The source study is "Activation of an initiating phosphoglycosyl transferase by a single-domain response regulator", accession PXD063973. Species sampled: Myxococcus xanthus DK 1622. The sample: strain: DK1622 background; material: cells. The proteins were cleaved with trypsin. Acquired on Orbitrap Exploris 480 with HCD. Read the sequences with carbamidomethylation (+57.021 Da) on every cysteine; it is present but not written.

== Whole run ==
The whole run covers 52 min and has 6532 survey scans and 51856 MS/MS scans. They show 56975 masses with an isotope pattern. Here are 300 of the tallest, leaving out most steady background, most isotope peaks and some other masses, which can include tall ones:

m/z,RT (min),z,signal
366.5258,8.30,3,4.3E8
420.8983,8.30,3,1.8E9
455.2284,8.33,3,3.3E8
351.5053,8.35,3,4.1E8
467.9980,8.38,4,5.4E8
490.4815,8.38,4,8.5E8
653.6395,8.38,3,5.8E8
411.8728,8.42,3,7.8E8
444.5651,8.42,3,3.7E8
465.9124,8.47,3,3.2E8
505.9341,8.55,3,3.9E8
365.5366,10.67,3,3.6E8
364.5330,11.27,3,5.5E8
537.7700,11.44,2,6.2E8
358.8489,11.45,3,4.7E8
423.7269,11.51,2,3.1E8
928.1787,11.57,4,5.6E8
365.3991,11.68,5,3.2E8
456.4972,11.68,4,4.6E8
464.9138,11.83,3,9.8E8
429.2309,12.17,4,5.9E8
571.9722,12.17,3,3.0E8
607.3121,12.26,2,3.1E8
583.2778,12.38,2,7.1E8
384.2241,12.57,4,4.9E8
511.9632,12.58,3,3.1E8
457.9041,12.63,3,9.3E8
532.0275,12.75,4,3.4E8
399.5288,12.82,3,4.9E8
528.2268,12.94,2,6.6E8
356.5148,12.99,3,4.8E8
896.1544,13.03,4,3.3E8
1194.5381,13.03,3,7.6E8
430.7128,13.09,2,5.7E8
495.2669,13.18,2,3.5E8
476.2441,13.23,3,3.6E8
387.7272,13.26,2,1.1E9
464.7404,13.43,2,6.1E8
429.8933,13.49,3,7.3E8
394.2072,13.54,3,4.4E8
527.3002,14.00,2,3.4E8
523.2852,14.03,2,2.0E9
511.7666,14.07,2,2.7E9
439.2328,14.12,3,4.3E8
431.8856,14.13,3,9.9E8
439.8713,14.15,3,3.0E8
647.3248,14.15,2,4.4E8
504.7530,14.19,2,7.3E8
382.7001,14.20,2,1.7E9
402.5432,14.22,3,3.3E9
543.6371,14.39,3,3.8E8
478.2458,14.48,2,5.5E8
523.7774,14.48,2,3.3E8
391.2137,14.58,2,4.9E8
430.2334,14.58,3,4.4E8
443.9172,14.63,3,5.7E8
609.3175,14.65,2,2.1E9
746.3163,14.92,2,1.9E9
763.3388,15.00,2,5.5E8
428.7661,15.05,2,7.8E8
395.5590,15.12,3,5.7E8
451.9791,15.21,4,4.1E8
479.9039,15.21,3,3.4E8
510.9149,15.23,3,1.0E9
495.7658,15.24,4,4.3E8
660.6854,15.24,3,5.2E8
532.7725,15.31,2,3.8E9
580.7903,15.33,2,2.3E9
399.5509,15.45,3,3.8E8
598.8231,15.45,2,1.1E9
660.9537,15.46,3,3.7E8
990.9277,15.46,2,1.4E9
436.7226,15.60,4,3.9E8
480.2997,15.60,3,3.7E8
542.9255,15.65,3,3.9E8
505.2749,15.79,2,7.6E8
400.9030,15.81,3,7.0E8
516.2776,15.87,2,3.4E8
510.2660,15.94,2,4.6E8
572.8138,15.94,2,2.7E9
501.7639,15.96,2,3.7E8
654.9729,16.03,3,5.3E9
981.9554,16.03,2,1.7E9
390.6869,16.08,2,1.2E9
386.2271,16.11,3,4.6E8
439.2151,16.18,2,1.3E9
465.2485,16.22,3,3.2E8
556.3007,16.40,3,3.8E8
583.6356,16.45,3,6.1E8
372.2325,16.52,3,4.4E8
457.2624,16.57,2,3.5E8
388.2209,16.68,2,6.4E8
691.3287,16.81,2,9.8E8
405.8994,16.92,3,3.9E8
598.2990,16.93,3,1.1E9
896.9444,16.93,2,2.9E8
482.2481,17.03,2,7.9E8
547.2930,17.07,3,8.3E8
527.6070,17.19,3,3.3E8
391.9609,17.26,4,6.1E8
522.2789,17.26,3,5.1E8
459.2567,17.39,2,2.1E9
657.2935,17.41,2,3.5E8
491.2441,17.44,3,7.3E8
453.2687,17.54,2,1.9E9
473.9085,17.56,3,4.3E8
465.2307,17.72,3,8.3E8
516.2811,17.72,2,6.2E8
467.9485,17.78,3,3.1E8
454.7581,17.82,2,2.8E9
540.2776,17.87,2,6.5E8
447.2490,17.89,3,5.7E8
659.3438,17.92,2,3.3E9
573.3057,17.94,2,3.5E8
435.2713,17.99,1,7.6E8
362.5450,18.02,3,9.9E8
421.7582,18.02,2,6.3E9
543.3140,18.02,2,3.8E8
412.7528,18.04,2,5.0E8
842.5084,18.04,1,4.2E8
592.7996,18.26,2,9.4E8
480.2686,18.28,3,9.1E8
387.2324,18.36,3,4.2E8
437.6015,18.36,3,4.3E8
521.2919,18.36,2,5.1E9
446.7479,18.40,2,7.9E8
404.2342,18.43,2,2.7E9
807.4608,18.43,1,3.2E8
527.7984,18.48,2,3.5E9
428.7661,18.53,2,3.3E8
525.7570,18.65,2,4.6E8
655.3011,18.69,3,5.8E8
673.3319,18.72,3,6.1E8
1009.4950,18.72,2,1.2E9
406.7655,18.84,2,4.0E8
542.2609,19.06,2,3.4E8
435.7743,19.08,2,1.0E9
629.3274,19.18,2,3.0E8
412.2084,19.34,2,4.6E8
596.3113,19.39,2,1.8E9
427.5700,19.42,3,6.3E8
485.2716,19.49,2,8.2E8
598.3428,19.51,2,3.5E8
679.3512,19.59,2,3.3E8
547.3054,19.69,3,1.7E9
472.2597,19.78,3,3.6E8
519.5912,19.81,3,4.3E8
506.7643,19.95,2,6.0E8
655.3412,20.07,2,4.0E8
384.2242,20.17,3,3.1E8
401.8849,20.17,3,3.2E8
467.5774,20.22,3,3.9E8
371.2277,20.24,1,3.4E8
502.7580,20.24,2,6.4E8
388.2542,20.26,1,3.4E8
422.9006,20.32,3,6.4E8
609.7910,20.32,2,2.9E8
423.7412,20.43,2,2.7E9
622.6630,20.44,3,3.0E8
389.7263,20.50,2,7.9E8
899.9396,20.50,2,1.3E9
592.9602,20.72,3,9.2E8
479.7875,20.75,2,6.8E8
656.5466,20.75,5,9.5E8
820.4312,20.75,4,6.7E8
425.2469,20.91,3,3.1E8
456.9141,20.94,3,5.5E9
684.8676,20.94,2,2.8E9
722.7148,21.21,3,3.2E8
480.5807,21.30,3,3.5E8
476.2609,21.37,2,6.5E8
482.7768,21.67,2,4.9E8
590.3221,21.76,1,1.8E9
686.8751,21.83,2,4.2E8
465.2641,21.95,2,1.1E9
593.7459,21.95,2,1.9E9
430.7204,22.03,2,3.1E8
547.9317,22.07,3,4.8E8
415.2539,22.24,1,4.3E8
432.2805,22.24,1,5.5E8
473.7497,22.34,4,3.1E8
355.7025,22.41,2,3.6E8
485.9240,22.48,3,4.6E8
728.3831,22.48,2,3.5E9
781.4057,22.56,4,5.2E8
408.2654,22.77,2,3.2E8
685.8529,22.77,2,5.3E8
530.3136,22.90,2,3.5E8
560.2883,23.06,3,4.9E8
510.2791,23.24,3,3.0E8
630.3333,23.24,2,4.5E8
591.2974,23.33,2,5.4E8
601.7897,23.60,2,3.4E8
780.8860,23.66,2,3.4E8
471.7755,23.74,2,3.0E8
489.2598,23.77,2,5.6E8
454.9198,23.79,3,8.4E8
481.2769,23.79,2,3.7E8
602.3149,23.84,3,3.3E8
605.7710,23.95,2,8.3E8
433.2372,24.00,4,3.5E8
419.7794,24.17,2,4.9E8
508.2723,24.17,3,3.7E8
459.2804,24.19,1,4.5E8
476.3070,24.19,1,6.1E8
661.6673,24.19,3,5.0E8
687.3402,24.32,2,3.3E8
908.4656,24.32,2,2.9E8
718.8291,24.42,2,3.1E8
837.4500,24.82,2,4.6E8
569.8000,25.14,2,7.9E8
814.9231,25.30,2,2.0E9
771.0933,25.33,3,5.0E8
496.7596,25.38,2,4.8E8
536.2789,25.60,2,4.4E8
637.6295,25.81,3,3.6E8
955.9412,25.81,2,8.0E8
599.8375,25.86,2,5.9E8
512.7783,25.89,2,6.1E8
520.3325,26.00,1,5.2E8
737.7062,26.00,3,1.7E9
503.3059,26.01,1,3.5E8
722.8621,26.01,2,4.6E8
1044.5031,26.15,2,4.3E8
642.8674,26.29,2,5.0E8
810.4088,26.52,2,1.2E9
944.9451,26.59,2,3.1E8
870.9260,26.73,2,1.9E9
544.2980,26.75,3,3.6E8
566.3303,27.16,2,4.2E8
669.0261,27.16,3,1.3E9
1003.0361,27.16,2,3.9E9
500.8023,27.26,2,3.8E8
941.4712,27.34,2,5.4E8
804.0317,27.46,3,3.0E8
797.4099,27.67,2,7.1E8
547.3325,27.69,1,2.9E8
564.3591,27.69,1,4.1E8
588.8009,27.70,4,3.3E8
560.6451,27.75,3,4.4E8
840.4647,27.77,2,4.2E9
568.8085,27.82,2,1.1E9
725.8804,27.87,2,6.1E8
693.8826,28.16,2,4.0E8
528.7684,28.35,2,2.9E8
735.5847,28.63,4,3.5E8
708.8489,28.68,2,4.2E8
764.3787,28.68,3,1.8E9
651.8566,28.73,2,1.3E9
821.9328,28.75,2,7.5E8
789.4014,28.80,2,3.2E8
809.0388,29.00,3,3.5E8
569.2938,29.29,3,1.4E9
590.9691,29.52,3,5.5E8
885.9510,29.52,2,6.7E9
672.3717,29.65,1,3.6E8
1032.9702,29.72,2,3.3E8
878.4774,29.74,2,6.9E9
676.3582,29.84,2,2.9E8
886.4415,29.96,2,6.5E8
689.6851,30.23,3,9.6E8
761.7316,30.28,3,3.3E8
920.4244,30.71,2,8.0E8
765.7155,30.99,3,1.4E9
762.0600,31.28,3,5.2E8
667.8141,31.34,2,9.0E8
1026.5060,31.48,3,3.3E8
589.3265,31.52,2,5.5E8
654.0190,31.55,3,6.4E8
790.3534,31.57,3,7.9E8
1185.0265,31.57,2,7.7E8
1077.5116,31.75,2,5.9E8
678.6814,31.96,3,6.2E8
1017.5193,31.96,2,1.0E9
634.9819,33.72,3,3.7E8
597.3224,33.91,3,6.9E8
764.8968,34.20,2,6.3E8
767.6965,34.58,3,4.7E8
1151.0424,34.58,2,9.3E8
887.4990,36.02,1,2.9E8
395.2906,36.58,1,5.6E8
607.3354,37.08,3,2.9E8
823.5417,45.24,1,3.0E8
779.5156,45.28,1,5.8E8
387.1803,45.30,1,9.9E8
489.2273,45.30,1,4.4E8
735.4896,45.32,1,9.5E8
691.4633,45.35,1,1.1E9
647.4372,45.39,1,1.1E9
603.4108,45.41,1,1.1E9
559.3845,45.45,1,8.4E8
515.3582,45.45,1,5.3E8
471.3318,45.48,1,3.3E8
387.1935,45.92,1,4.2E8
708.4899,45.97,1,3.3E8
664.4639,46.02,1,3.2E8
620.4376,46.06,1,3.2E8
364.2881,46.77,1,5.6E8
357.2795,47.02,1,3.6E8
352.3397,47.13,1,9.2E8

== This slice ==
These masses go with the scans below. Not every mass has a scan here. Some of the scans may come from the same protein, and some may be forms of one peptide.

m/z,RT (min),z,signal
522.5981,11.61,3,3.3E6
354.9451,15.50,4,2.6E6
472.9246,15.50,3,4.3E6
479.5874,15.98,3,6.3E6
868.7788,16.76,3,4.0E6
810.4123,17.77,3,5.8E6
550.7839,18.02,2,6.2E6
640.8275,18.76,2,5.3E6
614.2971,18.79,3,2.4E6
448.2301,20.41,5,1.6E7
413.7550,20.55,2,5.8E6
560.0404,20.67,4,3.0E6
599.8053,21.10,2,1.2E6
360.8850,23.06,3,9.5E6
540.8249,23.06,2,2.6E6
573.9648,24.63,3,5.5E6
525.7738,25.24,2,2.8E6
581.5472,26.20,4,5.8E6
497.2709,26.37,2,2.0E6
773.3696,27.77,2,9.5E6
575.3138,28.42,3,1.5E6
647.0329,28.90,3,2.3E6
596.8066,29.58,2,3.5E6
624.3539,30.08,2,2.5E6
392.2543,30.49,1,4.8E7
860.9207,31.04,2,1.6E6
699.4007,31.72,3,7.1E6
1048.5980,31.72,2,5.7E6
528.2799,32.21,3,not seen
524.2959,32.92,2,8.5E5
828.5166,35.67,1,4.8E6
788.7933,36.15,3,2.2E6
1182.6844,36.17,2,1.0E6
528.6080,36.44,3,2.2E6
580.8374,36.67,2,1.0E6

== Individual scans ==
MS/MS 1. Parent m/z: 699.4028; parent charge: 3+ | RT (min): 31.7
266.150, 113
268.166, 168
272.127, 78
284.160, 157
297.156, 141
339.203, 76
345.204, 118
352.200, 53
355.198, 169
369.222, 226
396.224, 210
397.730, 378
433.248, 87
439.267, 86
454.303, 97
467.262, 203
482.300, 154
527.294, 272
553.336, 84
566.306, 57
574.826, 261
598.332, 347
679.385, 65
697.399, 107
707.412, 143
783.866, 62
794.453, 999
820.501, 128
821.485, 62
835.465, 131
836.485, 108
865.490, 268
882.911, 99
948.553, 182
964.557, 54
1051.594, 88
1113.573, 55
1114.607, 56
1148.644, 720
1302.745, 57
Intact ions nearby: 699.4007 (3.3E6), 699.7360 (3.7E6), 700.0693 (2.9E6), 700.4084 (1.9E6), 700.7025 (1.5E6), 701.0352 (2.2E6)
Best hit: GAPAVAPLTGIPSVAPVAGTPPR
Assignment confidence: secure, 99%
From: Uncharacterized protein (MXAN_0371, Q1DFC8)
Matched peaks: 266.15 -> int(PSV-H2O), 268.17 -> int(PAV), 284.16 -> int(PSV), 297.16 -> b4, 339.20 -> int(APAV), 352.20 -> y3-NH3, 355.20 -> int(GIPS), 369.22 -> y3, 396.22 -> b5, 397.73 -> y8++, 433.25 -> y9++, 439.27 -> a6, 467.26 -> b6, 482.30 -> int(PLTGI), 527.29 -> y5, 566.31 -> y12-NH3++, 574.83 -> y12++, 598.33 -> y6, 679.39 -> y7-H2O, 697.40 -> y7, 794.45 -> y8, 835.47 -> b10, 865.49 -> y9, 948.55 -> b11, 964.56 -> y10, 1051.59 -> y11, 1148.64 -> y12, 1302.75 -> b15

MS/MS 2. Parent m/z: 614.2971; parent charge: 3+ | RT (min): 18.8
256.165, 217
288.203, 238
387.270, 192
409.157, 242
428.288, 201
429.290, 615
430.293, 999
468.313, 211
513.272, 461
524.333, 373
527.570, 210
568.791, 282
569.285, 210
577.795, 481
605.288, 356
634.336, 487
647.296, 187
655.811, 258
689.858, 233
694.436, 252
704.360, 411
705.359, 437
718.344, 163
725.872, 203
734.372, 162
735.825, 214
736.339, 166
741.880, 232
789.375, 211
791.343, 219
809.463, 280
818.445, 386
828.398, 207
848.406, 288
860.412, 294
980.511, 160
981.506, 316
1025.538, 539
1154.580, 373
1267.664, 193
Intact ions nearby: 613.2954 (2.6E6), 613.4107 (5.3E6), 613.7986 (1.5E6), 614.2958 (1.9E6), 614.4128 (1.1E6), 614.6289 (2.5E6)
Best hit: ADGDSQIESEDGIHVIR
Assignment confidence: probable, 90%
From: Glutamine--fructose-6-phosphate aminotransferase [isomerizing] (glmS, Q1DF02)
Matched peaks: 288.20 -> y2, 387.27 -> y3, 513.27 -> y9++, 524.33 -> y4, 568.79 -> y10-H2O++, 569.29 -> y10-NH3++, 577.80 -> y10++, 634.34 -> y11++, 689.86 -> y12-NH3++, 694.44 -> y6, 741.88 -> y13++, 809.46 -> y7, 1025.54 -> y9, 1154.58 -> y10, 1267.66 -> y11

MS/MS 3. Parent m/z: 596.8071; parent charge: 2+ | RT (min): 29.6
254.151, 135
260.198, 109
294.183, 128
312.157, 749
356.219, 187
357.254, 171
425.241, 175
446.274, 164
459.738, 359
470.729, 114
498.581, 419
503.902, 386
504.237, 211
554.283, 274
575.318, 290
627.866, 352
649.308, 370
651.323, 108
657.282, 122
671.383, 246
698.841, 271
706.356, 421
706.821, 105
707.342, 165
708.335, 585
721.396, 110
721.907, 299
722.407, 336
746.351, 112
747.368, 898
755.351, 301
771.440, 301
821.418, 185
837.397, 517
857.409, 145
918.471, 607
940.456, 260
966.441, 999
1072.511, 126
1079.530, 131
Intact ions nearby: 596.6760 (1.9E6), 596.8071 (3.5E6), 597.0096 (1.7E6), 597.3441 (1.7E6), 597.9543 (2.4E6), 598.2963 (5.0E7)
Best hit: LLEMMESLAR
Assignment confidence: secure, 99%
From: Conserved domain protein (MXAN_1034, Q1DDH8)
Matched peaks: 356.22 -> b3, 446.27 -> y4, 575.32 -> y5, 706.36 -> y6, 837.40 -> y7, 966.44 -> y8, 1079.53 -> y9

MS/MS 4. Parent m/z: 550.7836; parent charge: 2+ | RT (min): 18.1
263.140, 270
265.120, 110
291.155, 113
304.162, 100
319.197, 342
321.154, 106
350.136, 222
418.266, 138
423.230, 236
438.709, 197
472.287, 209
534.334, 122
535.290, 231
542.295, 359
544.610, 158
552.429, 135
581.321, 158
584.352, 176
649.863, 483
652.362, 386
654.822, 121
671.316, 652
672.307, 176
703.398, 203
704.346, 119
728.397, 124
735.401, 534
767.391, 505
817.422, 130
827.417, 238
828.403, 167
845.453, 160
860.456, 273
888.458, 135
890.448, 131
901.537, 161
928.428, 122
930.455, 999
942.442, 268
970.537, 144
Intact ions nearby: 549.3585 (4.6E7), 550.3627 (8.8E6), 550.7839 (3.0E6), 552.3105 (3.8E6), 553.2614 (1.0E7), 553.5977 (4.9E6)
Best hit: AVYDAYVTAK
Assignment confidence: secure, 99%
From: Uncharacterized protein (MXAN_0371, Q1DFC8)
Matched peaks: 319.20 -> y3, 350.14 -> int(YDA), 418.27 -> y4, 581.32 -> y5, 652.36 -> y6, 767.39 -> y7, 930.46 -> y8

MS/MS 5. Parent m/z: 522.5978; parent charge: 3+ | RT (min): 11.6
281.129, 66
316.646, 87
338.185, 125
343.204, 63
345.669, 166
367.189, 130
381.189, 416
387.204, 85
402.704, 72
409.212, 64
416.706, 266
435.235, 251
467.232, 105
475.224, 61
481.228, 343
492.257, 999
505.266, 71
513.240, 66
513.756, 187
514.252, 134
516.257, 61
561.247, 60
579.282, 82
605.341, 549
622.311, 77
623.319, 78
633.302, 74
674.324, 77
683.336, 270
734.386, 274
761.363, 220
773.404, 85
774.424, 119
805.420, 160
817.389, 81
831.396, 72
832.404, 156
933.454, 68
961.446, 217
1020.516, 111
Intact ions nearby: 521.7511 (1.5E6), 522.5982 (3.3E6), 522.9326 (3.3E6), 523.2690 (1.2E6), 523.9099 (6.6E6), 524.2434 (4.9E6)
Best hit: TVHAHSGAAELGPYR
Assignment confidence: secure, 99%
From: Glutamine--fructose-6-phosphate aminotransferase [isomerizing] (glmS, Q1DF02)
Matched peaks: 338.19 -> b3, 345.67 -> b7++, 381.19 -> b8++, 416.71 -> b9++, 435.24 -> y3, 475.22 -> y4-NH3, 481.23 -> b10++, 492.26 -> y4, 579.28 -> y11++, 605.34 -> y5, 633.30 -> b6, 674.32 -> y13-H2O++, 683.34 -> y13++, 734.39 -> y6, 761.36 -> b8, 805.42 -> y7, 832.40 -> b9, 933.45 -> a10, 961.45 -> b10, 1020.52 -> y10

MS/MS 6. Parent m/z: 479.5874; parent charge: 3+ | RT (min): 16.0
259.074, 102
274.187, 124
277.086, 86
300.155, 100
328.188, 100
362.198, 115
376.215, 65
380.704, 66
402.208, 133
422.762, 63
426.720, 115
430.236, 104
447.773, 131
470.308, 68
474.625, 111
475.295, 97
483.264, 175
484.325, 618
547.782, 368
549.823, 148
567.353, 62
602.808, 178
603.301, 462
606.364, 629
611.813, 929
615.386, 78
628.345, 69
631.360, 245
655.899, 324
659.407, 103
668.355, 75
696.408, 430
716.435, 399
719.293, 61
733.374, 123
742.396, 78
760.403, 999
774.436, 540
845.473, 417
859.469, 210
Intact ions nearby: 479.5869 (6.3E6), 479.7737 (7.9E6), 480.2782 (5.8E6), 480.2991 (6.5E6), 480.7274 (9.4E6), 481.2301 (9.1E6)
Best hit: TLQEIEAGTYRR
Assignment confidence: secure, 99%
From: Uncharacterized protein (MXAN_0371, Q1DFC8)
Matched peaks: 362.20 -> y6++, 426.72 -> y7++, 483.26 -> y8++, 547.78 -> y9++, 602.81 -> y10-H2O++, 603.30 -> y10-NH3++, 611.81 -> y10++, 668.36 -> y11++

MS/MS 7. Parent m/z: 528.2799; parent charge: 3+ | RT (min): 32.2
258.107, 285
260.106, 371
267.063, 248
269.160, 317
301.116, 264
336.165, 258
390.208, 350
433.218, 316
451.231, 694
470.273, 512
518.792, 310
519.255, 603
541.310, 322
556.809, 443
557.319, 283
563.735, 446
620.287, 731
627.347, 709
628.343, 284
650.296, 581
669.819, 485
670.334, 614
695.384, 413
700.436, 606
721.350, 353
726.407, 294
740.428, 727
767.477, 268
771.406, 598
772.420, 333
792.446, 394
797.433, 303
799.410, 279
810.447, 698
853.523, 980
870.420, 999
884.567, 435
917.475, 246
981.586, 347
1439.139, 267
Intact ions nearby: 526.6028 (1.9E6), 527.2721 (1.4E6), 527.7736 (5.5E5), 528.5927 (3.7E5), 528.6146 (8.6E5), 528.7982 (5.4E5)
Best hit: NGEAVMQLLTELHK
Assignment confidence: probable, 90%
From: ABC transporter ATP-binding protein (BHS09_35860, A0A4Y6BD15)
Matched peaks: 301.12 -> b3, 556.81 -> y9++, 627.35 -> y5, 740.43 -> y6, 853.52 -> y7, 981.59 -> y8

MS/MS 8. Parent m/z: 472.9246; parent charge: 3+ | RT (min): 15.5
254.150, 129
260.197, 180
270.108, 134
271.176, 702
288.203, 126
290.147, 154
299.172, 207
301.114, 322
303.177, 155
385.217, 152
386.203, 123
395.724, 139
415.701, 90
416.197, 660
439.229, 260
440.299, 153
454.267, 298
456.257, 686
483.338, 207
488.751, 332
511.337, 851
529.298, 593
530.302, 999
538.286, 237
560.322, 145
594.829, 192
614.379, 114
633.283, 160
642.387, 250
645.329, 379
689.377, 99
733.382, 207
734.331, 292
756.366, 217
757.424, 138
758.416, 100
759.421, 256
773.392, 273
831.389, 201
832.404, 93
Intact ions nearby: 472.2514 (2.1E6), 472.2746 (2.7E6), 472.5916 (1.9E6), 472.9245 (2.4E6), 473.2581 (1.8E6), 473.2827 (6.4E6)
Best hit: EVLVGEHEVLHR
Assignment confidence: probable, 90%
From: Conserved domain protein (MXAN_1034, Q1DDH8)
Matched peaks: 395.72 -> y6++, 488.75 -> y8++, 538.29 -> y9++, 594.83 -> y10++, 773.39 -> y6-NH3

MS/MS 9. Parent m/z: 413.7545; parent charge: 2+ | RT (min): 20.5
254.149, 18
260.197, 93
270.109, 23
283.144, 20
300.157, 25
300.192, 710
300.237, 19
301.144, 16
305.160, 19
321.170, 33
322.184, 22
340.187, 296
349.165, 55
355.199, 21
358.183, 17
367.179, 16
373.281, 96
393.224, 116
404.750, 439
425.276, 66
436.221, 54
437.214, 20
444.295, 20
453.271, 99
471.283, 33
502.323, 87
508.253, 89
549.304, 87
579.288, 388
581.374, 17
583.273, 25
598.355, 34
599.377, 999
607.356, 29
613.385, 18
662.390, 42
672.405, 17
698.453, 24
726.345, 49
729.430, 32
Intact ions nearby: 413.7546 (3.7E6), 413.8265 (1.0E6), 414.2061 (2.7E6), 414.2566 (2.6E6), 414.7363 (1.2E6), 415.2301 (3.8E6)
Best hit: QVPELLK
Assignment confidence: uncertain, 50%
Next best: QVPELIK (uncertain, 50%)
From: Uncharacterized protein (MXAN_0371, Q1DFC8)
Matched peaks (first sequence): 260.20 -> y2, 300.19 -> y5++, 340.19 -> int(PEL), 373.28 -> y3, 404.75 -> precursor-H2O++, 436.22 -> b4-H2O, 453.27 -> int(PELL), 502.32 -> y4, 549.30 -> b5-H2O, 599.38 -> y5, 662.39 -> b6-H2O

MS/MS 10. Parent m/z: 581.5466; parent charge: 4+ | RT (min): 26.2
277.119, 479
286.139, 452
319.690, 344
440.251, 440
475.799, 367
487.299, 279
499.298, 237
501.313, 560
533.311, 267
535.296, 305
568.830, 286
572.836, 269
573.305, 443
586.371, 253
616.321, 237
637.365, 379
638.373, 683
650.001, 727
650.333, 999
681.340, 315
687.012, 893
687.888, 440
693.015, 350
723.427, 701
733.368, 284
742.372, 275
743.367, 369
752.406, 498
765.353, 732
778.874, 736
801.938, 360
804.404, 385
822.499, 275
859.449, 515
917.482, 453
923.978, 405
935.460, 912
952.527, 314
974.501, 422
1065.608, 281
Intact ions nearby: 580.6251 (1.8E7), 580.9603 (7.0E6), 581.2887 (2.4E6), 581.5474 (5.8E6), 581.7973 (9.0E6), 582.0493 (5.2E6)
Best hit: VFETEDVETHALSNIHLNVR
Assignment confidence: secure, 99%
From: ABC transporter ATP-binding protein (BHS09_35860, A0A4Y6BD15)
Matched peaks: 277.12 -> int(FE), 319.69 -> y5++, 501.31 -> y4, 533.31 -> y9++, 568.83 -> y10++, 573.31 -> y15+++, 616.32 -> y16+++, 637.37 -> y11++, 638.37 -> y5, 650.00 -> y17+++, 650.33 -> y17+++ 13C, 687.89 -> y12++, 693.02 -> y18+++, 752.41 -> y13++, 801.94 -> y14++, 859.45 -> y15++, 923.98 -> y16++, 952.53 -> y8, 974.50 -> y17++, 1065.61 -> y9

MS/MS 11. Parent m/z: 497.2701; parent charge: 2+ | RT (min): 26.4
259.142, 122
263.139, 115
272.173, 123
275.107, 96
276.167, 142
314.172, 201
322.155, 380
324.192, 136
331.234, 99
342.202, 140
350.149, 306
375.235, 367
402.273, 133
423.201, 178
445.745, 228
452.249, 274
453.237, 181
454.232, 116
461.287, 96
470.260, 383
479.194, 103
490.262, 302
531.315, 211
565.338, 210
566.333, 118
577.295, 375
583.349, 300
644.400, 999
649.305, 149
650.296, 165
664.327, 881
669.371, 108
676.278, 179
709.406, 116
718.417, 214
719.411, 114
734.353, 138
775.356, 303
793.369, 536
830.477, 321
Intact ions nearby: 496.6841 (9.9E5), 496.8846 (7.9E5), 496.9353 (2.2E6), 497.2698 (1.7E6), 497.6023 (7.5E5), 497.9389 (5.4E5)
Best hit: YWIEAIAK
Assignment confidence: favoured, 80%
From: Glutamine--fructose-6-phosphate aminotransferase [isomerizing] (glmS, Q1DF02), if the peptide is right
Matched peaks: 314.17 -> int(IEA), 322.16 -> a2, 331.23 -> y3, 350.15 -> b2, 402.27 -> y4, 531.32 -> y5, 644.40 -> y6, 830.48 -> y7
Likely co-fragmented peptide: QIVEILESSDVTR, charge 3, m/z 496.93; its peaks: 276.17 -> y2, 375.24 -> y3, 470.26 -> b4, 490.26 -> y4, 577.30 -> y5, 583.35 -> b5, 664.33 -> y6, 793.37 -> y7

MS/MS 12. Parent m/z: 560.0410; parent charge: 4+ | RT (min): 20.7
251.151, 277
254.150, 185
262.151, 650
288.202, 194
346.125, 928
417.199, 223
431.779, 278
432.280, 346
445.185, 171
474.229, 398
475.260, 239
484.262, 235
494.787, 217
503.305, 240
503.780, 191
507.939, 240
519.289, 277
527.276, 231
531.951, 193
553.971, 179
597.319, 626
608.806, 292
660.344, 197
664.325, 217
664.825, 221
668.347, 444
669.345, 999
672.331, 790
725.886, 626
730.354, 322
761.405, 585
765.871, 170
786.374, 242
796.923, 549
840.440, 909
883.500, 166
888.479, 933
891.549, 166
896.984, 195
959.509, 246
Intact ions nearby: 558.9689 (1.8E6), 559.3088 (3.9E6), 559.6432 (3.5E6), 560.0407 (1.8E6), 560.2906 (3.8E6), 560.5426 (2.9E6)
Best hit: TEDVLSAALGSPHAPLSHHAAR
Assignment confidence: probable, 90%
From: Glycine cleavage system T protein (gcvT, Q1CYQ7)
Matched peaks: 346.13 -> b3, 417.20 -> int(HHAA), 484.26 -> y14+++, 507.94 -> y15+++, 597.32 -> y11++, 669.35 -> y13++, 725.89 -> y14++, 761.41 -> y15++, 796.92 -> y16++, 840.44 -> y17++, 888.48 -> y8, 896.98 -> y18++, 959.51 -> y9

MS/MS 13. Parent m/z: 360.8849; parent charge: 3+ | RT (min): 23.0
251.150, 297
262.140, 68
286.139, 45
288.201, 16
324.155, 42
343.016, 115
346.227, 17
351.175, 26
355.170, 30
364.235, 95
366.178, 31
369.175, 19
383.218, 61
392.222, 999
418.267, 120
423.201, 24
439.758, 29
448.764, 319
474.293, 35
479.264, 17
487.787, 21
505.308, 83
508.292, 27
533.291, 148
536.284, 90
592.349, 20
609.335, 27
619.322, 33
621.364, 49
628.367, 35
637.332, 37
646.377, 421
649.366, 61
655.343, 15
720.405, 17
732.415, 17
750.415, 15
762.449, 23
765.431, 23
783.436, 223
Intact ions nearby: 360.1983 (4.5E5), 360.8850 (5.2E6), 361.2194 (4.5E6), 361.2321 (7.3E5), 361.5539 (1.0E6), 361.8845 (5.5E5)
Best hit: ALIHLDGLTK
Assignment confidence: secure, 99%
From: ABC transporter ATP-binding protein (BHS09_35860, A0A4Y6BD15)
Matched peaks: 251.15 -> int(IH), 286.14 -> int(LDG), 364.24 -> int(LIH), 366.18 -> int(HLD), 383.22 -> y7-H2O++, 392.22 -> y7++, 418.27 -> y4, 423.20 -> int(HLDG), 439.76 -> y8-H2O++, 448.76 -> y8++, 479.26 -> int(IHLD), 505.31 -> y9++, 533.29 -> y5, 628.37 -> y6-H2O, 646.38 -> y6, 720.41 -> b7, 765.43 -> y7-H2O, 783.44 -> y7

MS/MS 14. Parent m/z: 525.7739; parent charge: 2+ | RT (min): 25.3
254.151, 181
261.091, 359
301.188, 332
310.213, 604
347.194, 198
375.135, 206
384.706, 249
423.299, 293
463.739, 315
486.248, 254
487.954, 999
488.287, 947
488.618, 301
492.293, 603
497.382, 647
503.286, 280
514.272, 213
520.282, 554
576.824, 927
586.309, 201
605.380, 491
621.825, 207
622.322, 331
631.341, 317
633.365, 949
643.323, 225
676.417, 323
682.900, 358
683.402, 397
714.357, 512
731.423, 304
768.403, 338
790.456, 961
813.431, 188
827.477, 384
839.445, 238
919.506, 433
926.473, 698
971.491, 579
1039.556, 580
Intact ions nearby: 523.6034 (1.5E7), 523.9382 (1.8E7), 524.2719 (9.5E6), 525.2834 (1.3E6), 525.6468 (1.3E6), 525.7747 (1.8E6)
Best hit: MENALFLGR
Assignment confidence: secure, 99%
From: Glutamine--fructose-6-phosphate aminotransferase [isomerizing] (glmS, Q1DF02)
Matched peaks: 261.09 -> b2, 375.14 -> b3, 492.29 -> y4, 605.38 -> y5, 676.42 -> y6, 790.46 -> y7, 919.51 -> y8
Likely co-fragmented peptide: IPVILLSAHQGVAEK, charge 3, m/z 525.65; its peaks: 310.21 -> b3, 347.19 -> y3, 423.30 -> b4, 503.29 -> y5, 631.34 -> y6, 768.40 -> y7, 839.45 -> y8, 926.47 -> y9, 1039.56 -> y10

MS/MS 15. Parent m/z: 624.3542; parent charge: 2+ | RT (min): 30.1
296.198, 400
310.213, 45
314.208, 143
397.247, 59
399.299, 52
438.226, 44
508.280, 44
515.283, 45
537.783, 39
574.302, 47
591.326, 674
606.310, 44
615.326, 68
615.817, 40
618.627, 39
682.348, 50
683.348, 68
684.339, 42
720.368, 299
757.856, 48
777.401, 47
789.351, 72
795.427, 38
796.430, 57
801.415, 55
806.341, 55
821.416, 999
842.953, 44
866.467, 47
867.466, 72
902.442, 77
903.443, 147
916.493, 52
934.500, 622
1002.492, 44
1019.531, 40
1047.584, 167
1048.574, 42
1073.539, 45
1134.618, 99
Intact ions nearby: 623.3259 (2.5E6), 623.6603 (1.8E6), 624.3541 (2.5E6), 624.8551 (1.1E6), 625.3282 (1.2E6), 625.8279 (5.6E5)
Best hit: LSILTEPFATR
Assignment confidence: secure, 99%
From: Conserved domain protein (MXAN_1034, Q1DDH8)
Matched peaks: 296.20 -> b3-H2O, 314.21 -> b3, 574.30 -> y5-NH3, 591.33 -> y5, 720.37 -> y6, 821.42 -> y7, 916.49 -> y8-H2O, 934.50 -> y8, 1047.58 -> y9, 1134.62 -> y10
Likely co-fragmented peptide: FTGRPDDLVALTEAYAK, charge 3, m/z 622.99; its peaks: 789.35 -> b7, 795.43 -> y7, 866.47 -> y8, 902.44 -> b8

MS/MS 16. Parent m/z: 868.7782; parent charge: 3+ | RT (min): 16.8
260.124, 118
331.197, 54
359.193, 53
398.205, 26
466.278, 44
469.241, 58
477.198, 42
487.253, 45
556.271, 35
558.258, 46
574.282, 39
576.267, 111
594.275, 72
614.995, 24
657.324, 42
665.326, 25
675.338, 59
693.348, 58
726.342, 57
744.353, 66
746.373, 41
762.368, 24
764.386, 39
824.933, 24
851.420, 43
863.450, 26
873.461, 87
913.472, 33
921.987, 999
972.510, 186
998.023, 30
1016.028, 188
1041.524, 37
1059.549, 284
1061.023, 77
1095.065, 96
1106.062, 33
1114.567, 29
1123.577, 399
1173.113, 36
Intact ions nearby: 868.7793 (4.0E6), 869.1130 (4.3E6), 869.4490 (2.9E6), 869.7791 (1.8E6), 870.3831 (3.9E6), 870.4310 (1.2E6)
Best hit: TSAVGASSTPPPSRPVATGAGSMAPPPR
Assignment confidence: probable, 90%
From: Uncharacterized protein (MXAN_0371, Q1DFC8)
Matched peaks: 260.12 -> b3, 331.20 -> a4, 359.19 -> b4, 398.21 -> b5-H2O, 466.28 -> y4, 469.24 -> b6-H2O, 487.25 -> b6, 556.27 -> b7-H2O, 574.28 -> b7, 744.35 -> b9-H2O, 762.37 -> b9, 824.93 -> y17++, 873.46 -> y18++, 913.47 -> y19-NH3++, 921.99 -> y19++, 972.51 -> y20++, 1016.03 -> y21++, 1041.52 -> y11, 1059.55 -> y22++, 1061.02 -> b24-H2O++, 1095.07 -> y23++, 1114.57 -> y24-H2O++, 1123.58 -> y24++, 1173.11 -> y25++

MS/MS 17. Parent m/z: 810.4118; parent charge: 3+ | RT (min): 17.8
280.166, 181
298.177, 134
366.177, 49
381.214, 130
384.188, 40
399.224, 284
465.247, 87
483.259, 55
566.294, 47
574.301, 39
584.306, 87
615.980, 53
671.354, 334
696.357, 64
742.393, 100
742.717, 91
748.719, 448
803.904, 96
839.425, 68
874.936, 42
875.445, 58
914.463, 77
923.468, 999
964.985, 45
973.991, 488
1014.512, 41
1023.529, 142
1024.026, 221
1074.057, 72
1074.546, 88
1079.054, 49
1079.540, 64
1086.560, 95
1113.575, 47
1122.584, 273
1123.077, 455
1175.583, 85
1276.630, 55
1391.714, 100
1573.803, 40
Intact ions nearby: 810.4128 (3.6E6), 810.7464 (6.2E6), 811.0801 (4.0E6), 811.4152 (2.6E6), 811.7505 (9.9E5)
Best hit: GQPTVTPAAGGTPAHGTSVAPPGMAAK
Assignment confidence: secure, 99%
From: Uncharacterized protein (MXAN_0371, Q1DFC8)
Matched peaks: 280.17 -> int(PTV-H2O), 298.18 -> int(PTV), 366.18 -> b4-H2O, 384.19 -> b4, 399.22 -> int(PTVT), 465.25 -> b5-H2O, 483.26 -> b5, 566.29 -> b6-H2O, 574.30 -> y6, 584.31 -> b6, 671.35 -> y7, 696.36 -> y15++, 742.39 -> y8, 748.72 -> y25+++, 803.90 -> y18++, 839.43 -> y19++, 874.94 -> y20++, 875.45 -> y20++ 13C, 914.46 -> y21-H2O++, 923.47 -> y21++, 964.99 -> y22-H2O++, 973.99 -> y22++, 1014.51 -> y23-H2O++, 1023.53 -> y23++, 1024.03 -> y23++ 13C, 1074.06 -> y24++, 1086.56 -> y12, 1113.58 -> y25-H2O++, 1122.58 -> y25++, 1123.08 -> y25++ 13C, 1276.63 -> y14-H2O, 1391.71 -> y15

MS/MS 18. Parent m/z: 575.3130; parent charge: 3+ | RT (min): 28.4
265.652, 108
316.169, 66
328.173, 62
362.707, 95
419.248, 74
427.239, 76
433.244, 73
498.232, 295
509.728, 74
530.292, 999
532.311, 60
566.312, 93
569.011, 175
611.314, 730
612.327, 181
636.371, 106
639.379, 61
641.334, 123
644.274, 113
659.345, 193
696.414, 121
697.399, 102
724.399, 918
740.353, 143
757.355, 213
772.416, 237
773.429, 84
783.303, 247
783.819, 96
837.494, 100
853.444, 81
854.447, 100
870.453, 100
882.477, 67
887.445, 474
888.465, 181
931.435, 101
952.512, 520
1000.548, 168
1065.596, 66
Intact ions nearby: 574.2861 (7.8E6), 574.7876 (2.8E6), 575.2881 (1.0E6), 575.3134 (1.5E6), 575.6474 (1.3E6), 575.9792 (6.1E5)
Best hit: REPDLLLDLEPGTGAK
Assignment confidence: secure, 99%
From: Glycine cleavage system T protein (gcvT, Q1CYQ7)
Matched peaks: 265.65 -> y6++, 362.71 -> b6++, 419.25 -> b7++, 433.24 -> y5, 498.23 -> b4, 530.29 -> y6, 611.31 -> b5, 641.33 -> y7-H2O, 659.35 -> y7, 724.40 -> b6, 772.42 -> y8, 837.49 -> b7, 887.45 -> y9, 952.51 -> b8, 1000.55 -> y10, 1065.60 -> b9

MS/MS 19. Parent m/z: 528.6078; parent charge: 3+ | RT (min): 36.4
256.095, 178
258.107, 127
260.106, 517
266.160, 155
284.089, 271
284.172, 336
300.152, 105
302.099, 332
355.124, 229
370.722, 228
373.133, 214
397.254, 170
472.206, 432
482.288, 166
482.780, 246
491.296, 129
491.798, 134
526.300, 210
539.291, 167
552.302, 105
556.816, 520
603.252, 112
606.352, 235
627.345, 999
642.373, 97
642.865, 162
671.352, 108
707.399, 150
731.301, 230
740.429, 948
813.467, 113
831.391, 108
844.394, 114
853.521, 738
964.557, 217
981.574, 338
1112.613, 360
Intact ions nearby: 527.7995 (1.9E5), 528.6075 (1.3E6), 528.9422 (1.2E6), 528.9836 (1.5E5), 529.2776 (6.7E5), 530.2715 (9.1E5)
Relative to scan 7, this peptide measures about 0.98 Da heavier. Shared peaks include scan 7's y5, y6, y7, y8 and y9++. Shifted by that mass: scan 7's b3 to 302.10.
Best hit: N(deam)GEAVMQLLTELHK
Assignment confidence: secure, 98%
From: ABC transporter ATP-binding protein (BHS09_35860, A0A4Y6BD15)
Matched peaks: 258.11 -> int(GEA), 260.11 -> int(MQ), 266.16 -> y2-H2O, 284.09 -> b3-H2O, 284.17 -> y2, 302.10 -> b3, 355.12 -> b4-H2O, 370.72 -> y6++, 373.13 -> b4, 397.25 -> y3, 472.21 -> b5, 482.29 -> y8-H2O++, 482.78 -> y8-NH3++, 491.30 -> y8++, 491.80 -> y8++ 13C, 526.30 -> y4, 556.82 -> y9++, 603.25 -> b6, 606.35 -> y10++, 627.35 -> y5, 731.30 -> b7, 740.43 -> y6, 844.39 -> b8, 853.52 -> y7, 964.56 -> y8-NH3, 981.57 -> y8, 1112.61 -> y9

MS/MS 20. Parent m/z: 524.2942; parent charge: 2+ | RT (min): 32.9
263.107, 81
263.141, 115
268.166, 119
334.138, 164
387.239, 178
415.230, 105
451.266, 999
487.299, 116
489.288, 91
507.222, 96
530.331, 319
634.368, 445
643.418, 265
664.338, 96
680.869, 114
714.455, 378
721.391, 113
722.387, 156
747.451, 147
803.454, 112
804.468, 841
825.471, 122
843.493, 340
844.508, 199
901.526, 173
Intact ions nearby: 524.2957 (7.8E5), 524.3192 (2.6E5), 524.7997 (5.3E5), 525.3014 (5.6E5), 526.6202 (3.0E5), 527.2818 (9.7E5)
Best hit: GFEALELLR
Assignment confidence: secure, 99%
From: Glycine cleavage system T protein (gcvT, Q1CYQ7)
Matched peaks: 334.14 -> b3, 530.33 -> y4, 643.42 -> y5, 714.46 -> y6, 825.47 -> y7-H2O, 843.49 -> y7

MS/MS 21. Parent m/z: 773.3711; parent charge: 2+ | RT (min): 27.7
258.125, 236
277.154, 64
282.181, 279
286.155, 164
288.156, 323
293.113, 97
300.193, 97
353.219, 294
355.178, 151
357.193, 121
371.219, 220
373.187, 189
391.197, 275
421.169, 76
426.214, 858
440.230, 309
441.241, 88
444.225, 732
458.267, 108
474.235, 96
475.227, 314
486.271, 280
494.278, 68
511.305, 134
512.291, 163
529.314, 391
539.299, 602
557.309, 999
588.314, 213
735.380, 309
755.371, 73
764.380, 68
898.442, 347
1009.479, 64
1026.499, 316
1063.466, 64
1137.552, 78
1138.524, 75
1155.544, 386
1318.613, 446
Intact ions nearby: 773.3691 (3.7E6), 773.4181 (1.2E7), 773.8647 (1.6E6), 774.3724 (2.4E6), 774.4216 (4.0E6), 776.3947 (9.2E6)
Best hit: NLYEQYFLGNER
Assignment confidence: secure, 99%
From: Uncharacterized protein (MXAN_0371, Q1DFC8)
Matched peaks: 286.16 -> y2-H2O, 373.19 -> b3-H2O, 391.20 -> b3, 421.17 -> int(YEQ), 475.23 -> y4, 588.31 -> y5, 735.38 -> y6, 898.44 -> y7, 1009.48 -> y8-NH3, 1026.50 -> y8, 1138.52 -> y9-NH3, 1155.54 -> y9, 1318.61 -> y10

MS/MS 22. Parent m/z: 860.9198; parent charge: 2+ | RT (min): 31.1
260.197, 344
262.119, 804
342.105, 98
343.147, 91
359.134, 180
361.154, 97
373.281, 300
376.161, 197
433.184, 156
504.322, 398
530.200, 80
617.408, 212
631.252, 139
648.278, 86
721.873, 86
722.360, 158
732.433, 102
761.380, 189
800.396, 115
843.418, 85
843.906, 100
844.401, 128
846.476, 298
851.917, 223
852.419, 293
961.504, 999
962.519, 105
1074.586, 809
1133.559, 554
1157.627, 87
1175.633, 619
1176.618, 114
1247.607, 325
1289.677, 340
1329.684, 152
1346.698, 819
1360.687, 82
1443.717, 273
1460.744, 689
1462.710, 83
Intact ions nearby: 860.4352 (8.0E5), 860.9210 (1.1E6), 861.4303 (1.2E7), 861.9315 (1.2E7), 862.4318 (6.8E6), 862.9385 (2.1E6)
Best hit: QMTINPFQGLSEAER
Assignment confidence: probable, 90%
From: DAC domain-containing protein (MXAN_3199, Q1D7H3)
Matched peaks: 343.15 -> b3-H2O, 361.15 -> b3, 722.36 -> y13-H2O++, 761.38 -> y7, 851.92 -> precursor-H2O++, 852.42 -> precursor-H2O++ 13C, 1133.56 -> y10, 1247.61 -> y11, 1360.69 -> y12, 1443.72 -> y13-H2O

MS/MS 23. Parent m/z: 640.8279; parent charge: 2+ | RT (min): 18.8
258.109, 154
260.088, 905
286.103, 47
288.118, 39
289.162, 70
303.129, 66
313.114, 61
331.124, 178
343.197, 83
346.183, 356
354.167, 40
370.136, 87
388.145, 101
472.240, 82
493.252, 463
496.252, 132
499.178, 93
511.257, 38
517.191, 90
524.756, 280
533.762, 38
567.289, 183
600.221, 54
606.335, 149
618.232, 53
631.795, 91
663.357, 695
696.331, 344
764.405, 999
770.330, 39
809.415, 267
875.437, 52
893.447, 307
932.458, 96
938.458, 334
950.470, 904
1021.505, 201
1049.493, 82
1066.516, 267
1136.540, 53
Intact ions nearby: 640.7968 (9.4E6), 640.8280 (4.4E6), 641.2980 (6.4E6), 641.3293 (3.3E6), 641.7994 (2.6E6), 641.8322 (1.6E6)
Best hit: TLQEIEAGTYR
Assignment confidence: secure, 99%
From: Uncharacterized protein (MXAN_0371, Q1DFC8)
Matched peaks: 258.11 -> int(EAG), 343.20 -> b3, 472.24 -> b4, 496.25 -> y4, 524.76 -> y9-H2O++, 533.76 -> y9++, 567.29 -> y5, 696.33 -> y6, 809.42 -> y7, 938.46 -> y8, 1049.49 -> y9-NH3, 1066.52 -> y9
Likely co-fragmented peptide: SGDAGETGLFGGGR, charge 2, m/z 640.80; its peaks: 260.09 -> b3, 289.16 -> y3, 331.12 -> b4, 346.18 -> y4, 388.15 -> b5, 493.25 -> y5, 517.19 -> b6, 606.34 -> y6, 663.36 -> y7, 764.41 -> y8, 893.45 -> y9, 950.47 -> y10, 1021.51 -> y11, 1136.54 -> y12

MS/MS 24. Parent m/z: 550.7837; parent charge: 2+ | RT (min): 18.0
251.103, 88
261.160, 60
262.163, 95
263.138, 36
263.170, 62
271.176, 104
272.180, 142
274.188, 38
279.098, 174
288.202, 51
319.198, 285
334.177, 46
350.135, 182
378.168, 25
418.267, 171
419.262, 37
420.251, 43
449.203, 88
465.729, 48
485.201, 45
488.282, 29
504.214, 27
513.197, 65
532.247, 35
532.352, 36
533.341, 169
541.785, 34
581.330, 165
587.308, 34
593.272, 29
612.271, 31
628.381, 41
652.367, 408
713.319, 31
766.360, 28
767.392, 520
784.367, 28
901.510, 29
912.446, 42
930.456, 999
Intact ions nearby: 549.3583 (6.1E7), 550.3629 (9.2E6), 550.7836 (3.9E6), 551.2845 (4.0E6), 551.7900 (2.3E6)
Same precursor as scan 4 and at about the same time. Shared peaks include that scan's y3, y4, y5, y6, y7 and y8.
Best hit: AVYDAYVTAK
Assignment confidence: secure, 99%
From: Uncharacterized protein (MXAN_0371, Q1DFC8)
Matched peaks: 251.10 -> int(YD-CO), 263.14 -> int(VY), 279.10 -> int(YD), 319.20 -> y3, 334.18 -> b3, 350.14 -> int(YDA), 378.17 -> int(VYD), 418.27 -> y4, 449.20 -> b4, 465.73 -> y8++, 513.20 -> int(YDAY), 541.79 -> precursor-H2O++, 581.33 -> y5, 652.37 -> y6, 767.39 -> y7, 912.45 -> y8-H2O, 930.46 -> y8

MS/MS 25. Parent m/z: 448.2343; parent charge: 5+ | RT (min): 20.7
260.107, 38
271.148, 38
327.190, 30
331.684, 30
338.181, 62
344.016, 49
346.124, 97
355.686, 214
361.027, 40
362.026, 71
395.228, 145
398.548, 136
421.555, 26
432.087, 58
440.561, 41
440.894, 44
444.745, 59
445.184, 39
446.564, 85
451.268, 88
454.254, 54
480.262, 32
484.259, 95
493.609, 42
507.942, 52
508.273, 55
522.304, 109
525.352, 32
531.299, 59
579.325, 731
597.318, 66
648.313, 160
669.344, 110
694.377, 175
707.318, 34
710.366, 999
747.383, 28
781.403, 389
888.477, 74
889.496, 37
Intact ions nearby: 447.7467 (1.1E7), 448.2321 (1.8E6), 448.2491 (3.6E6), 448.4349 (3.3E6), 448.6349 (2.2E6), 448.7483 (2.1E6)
Same neutral mass as scan 12, in a different charge state and at about the same time. Recurring here: that scan's b3, y8, y11++, y13++, y14+++ and y15+++.
Best hit: TEDVLSAALGSPHAPLSHHAAR
Assignment confidence: probable, 90%
From: Glycine cleavage system T protein (gcvT, Q1CYQ7)
Matched peaks: 346.12 -> b3, 398.55 -> y11+++, 444.75 -> y8++, 446.56 -> y13+++, 454.25 -> y4, 480.26 -> y9++, 484.26 -> y14+++, 507.94 -> y15+++, 508.27 -> y15+++ 13C, 597.32 -> y11++, 669.34 -> y13++, 888.48 -> y8
Likely co-fragmented peptide: LAMGAIYR, charge 2, m/z 447.75; its peaks: 338.18 -> y2, 451.27 -> y3, 522.30 -> y4, 579.33 -> y5, 710.37 -> y6, 781.40 -> y7

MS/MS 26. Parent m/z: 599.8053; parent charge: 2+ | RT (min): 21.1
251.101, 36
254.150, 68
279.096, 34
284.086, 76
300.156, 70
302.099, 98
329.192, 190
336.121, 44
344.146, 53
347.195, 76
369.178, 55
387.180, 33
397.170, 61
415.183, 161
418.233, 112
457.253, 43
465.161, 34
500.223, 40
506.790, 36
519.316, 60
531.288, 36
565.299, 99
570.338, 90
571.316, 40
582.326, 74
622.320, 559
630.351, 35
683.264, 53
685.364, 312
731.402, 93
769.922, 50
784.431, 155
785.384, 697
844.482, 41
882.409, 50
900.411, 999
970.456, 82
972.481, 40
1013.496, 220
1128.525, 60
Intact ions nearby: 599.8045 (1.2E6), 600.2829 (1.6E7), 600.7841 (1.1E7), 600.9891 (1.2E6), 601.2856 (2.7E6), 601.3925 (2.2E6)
Best hit: EGDLVDLQPGR
Assignment confidence: secure, 99%
From: Glutamine--fructose-6-phosphate aminotransferase [isomerizing] (glmS, Q1DF02)
Matched peaks: 284.09 -> b3-H2O, 302.10 -> b3, 329.19 -> y3, 397.17 -> b4-H2O, 415.18 -> b4, 457.25 -> y4, 570.34 -> y5, 685.36 -> y6, 784.43 -> y7
Likely co-fragmented peptide: ADIDYGFAEAK, charge 2, m/z 600.28; its peaks: 300.16 -> b3, 347.20 -> y3, 418.23 -> y4, 565.30 -> y5, 622.32 -> y6, 785.38 -> y7, 900.41 -> y8, 1013.50 -> y9, 1128.53 -> y10

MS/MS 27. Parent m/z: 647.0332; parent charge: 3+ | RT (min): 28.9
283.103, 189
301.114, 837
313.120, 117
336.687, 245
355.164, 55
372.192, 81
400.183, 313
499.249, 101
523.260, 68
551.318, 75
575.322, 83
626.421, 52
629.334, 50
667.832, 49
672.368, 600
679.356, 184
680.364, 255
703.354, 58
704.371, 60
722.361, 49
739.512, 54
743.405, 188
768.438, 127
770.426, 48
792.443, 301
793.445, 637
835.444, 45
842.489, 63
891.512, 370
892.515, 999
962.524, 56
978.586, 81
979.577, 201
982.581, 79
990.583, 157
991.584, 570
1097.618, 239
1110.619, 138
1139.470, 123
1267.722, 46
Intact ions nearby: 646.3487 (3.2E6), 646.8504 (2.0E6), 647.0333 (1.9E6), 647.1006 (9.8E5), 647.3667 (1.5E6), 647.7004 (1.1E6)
Best hit: KLTGLLLGDADVAPGTELR
Assignment confidence: probable, 90%
From: Glycine cleavage system T protein (gcvT, Q1CYQ7)
Matched peaks: 336.69 -> y6++, 575.32 -> y5, 626.42 -> b6, 672.37 -> y6, 739.51 -> b7, 743.41 -> y7, 770.43 -> y15++, 842.49 -> y8, 982.58 -> b10, 1097.62 -> b11, 1267.72 -> b13

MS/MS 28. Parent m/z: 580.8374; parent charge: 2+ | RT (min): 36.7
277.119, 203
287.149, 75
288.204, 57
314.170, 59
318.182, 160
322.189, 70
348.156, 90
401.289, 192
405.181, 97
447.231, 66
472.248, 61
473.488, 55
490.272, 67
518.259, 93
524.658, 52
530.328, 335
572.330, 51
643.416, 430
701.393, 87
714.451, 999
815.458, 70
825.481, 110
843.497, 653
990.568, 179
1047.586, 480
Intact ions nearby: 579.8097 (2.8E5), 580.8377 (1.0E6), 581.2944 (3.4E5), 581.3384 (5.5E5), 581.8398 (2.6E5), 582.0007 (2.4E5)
Relative to scan 20, the neutral mass is about 113.09 Da heavier. Recurring here: that scan's y4, y5, y6 and y7.
Best hit: LGFEALELLR
Assignment confidence: secure, 99%
From: Glycine cleavage system T protein (gcvT, Q1CYQ7)
Matched peaks: 277.12 -> int(FE), 288.20 -> y2, 314.17 -> int(EAL), 318.18 -> b3, 348.16 -> int(FEA), 401.29 -> y3, 518.26 -> b5, 530.33 -> y4, 572.33 -> precursor-NH3++, 643.42 -> y5, 714.45 -> y6, 825.48 -> y7-H2O, 843.50 -> y7, 990.57 -> y8, 1047.59 -> y9

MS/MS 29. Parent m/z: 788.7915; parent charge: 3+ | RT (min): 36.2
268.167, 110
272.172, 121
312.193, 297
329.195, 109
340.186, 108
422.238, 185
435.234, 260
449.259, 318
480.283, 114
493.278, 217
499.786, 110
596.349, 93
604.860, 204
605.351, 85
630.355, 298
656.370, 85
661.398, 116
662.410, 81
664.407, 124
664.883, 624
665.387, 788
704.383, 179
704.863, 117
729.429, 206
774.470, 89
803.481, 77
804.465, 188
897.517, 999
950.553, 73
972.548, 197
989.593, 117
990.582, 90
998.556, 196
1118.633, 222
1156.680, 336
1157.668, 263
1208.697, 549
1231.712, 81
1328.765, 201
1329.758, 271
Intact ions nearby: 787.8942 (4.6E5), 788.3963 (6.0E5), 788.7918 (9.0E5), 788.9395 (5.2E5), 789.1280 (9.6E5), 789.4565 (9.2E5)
Best hit: GPPAVAPLTPAIAPLTPAVGSTPLR
Assignment confidence: probable, 90%
From: Uncharacterized protein (MXAN_0371, Q1DFC8)
Matched peaks: 268.17 -> int(PAV), 312.19 -> int(PLT), 422.24 -> b5, 449.26 -> y9++, 480.28 -> int(PLTPA), 493.28 -> b6, 499.79 -> y10++, 596.35 -> y12-NH3++, 604.86 -> y12++, 630.36 -> y6, 729.43 -> y7, 804.47 -> b9, 897.52 -> y9, 972.55 -> b11, 998.56 -> y10, 1156.68 -> b13, 1208.70 -> y12

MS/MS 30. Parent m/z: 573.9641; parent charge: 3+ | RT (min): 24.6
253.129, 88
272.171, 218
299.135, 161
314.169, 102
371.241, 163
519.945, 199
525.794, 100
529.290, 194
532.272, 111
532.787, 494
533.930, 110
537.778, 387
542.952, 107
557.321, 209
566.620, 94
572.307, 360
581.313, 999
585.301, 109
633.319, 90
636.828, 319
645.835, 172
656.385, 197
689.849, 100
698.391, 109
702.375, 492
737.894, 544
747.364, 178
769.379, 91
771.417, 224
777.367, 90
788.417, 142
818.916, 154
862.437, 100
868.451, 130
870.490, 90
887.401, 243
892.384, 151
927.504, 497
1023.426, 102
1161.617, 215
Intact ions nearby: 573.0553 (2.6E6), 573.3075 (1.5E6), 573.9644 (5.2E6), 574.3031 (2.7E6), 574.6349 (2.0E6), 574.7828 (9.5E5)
Best hit: GSTAIEPHGVDVWVPR
Assignment confidence: secure, 99%
From: Glycine cleavage system T protein (gcvT, Q1CYQ7)
Matched peaks: 272.17 -> y2, 299.14 -> b4-H2O, 314.17 -> int(AIE), 371.24 -> y3, 532.79 -> y9++, 557.32 -> y4, 572.31 -> y10-H2O++, 581.31 -> y10++, 636.83 -> y11-H2O++, 645.84 -> y11++, 656.39 -> y5, 702.38 -> y12++, 737.89 -> y13++, 771.42 -> y6, 788.42 -> y14++, 870.49 -> y7, 927.50 -> y8, 1161.62 -> y10

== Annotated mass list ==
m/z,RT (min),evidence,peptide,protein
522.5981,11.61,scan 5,TVHAHSGAAELGPYR,glmS
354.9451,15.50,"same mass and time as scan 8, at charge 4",EVLVGEHEVLHR,Conserved domain protein (Q1DDH8)
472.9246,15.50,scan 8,EVLVGEHEVLHR,Conserved domain protein (Q1DDH8)
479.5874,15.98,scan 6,TLQEIEAGTYRR,Uncharacterized protein (Q1DFC8)
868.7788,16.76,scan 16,TSAVGASSTPPPSRPVATGAGSMAPPPR,Uncharacterized protein (Q1DFC8)
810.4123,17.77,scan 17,GQPTVTPAAGGTPAHGTSVAPPGMAAK,Uncharacterized protein (Q1DFC8)
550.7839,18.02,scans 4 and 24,AVYDAYVTAK,Uncharacterized protein (Q1DFC8)
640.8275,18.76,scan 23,TLQEIEAGTYR,Uncharacterized protein (Q1DFC8)
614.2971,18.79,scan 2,ADGDSQIESEDGIHVIR,glmS
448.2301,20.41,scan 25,TEDVLSAALGSPHAPLSHHAAR,gcvT
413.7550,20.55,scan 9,QVPELLK (I or L uncertain),Uncharacterized protein (Q1DFC8)
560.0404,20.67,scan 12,TEDVLSAALGSPHAPLSHHAAR,gcvT
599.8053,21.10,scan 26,EGDLVDLQPGR,glmS
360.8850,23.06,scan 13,ALIHLDGLTK,ABC transporter ATP-binding protein (A0A4Y6BD15)
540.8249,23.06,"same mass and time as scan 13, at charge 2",ALIHLDGLTK,ABC transporter ATP-binding protein (A0A4Y6BD15)
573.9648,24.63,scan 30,GSTAIEPHGVDVWVPR,gcvT
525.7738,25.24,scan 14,MENALFLGR,glmS
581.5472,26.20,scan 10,VFETEDVETHALSNIHLNVR,ABC transporter ATP-binding protein (A0A4Y6BD15)
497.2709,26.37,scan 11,YWIEAIAK (uncertain),"glmS, if the peptide is right"
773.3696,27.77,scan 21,NLYEQYFLGNER,Uncharacterized protein (Q1DFC8)
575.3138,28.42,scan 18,REPDLLLDLEPGTGAK,gcvT
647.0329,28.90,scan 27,KLTGLLLGDADVAPGTELR,gcvT
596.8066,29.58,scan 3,LLEMMESLAR,Conserved domain protein (Q1DDH8)
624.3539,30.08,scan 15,LSILTEPFATR,Conserved domain protein (Q1DDH8)
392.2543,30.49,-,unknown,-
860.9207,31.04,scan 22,QMTINPFQGLSEAER,DAC domain-containing protein (Q1D7H3)
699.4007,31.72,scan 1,GAPAVAPLTGIPSVAPVAGTPPR,Uncharacterized protein (Q1DFC8)
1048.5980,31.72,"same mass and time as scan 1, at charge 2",GAPAVAPLTGIPSVAPVAGTPPR,Uncharacterized protein (Q1DFC8)
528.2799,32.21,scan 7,NGEAVMQLLTELHK,ABC transporter ATP-binding protein (A0A4Y6BD15)
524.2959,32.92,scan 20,GFEALELLR,gcvT
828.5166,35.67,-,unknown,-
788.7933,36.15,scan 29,GPPAVAPLTPAIAPLTPAVGSTPLR,Uncharacterized protein (Q1DFC8)
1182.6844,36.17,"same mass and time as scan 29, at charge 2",GPPAVAPLTPAIAPLTPAVGSTPLR,Uncharacterized protein (Q1DFC8)
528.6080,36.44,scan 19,N(deam)GEAVMQLLTELHK,ABC transporter ATP-binding protein (A0A4Y6BD15)
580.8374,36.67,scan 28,LGFEALELLR,gcvT

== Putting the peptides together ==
- Scans 1, 4, 6, 9, 16, 17, 21, 23, 24 and 29: 9 peptides of Uncharacterized protein (MXAN_0371, Q1DFC8). These scans cover residues 45-56, 104-115, 184-258, 272-299, 343-352 and 374-380 of its 405 residues.
- Scans 2, 5, 14 and 26: 4 peptides of Glutamine--fructose-6-phosphate aminotransferase [isomerizing] (glmS, Q1DF02). These scans cover residues 226-236, 256-270, 492-500 and 575-591 of its 636 residues. Scan 11 may belong here too.
- Scans 3, 8 and 15: 3 peptides of Conserved domain protein (MXAN_1034, Q1DDH8). These scans cover residues 14-25, 118-127 and 195-205 of its 222 residues.
- Scans 7, 10, 13 and 19: 3 peptides of ABC transporter ATP-binding protein (BHS09_35860, A0A4Y6BD15). These scans cover residues 28-57 and 204-217 of its 253 residues.
- Scans 12, 18, 20, 25, 27, 28 and 30: 6 peptides of Glycine cleavage system T protein (gcvT, Q1CYQ7). These scans cover residues 102-117, 150-171, 184-199, 221-230 and 282-300 of its 356 residues.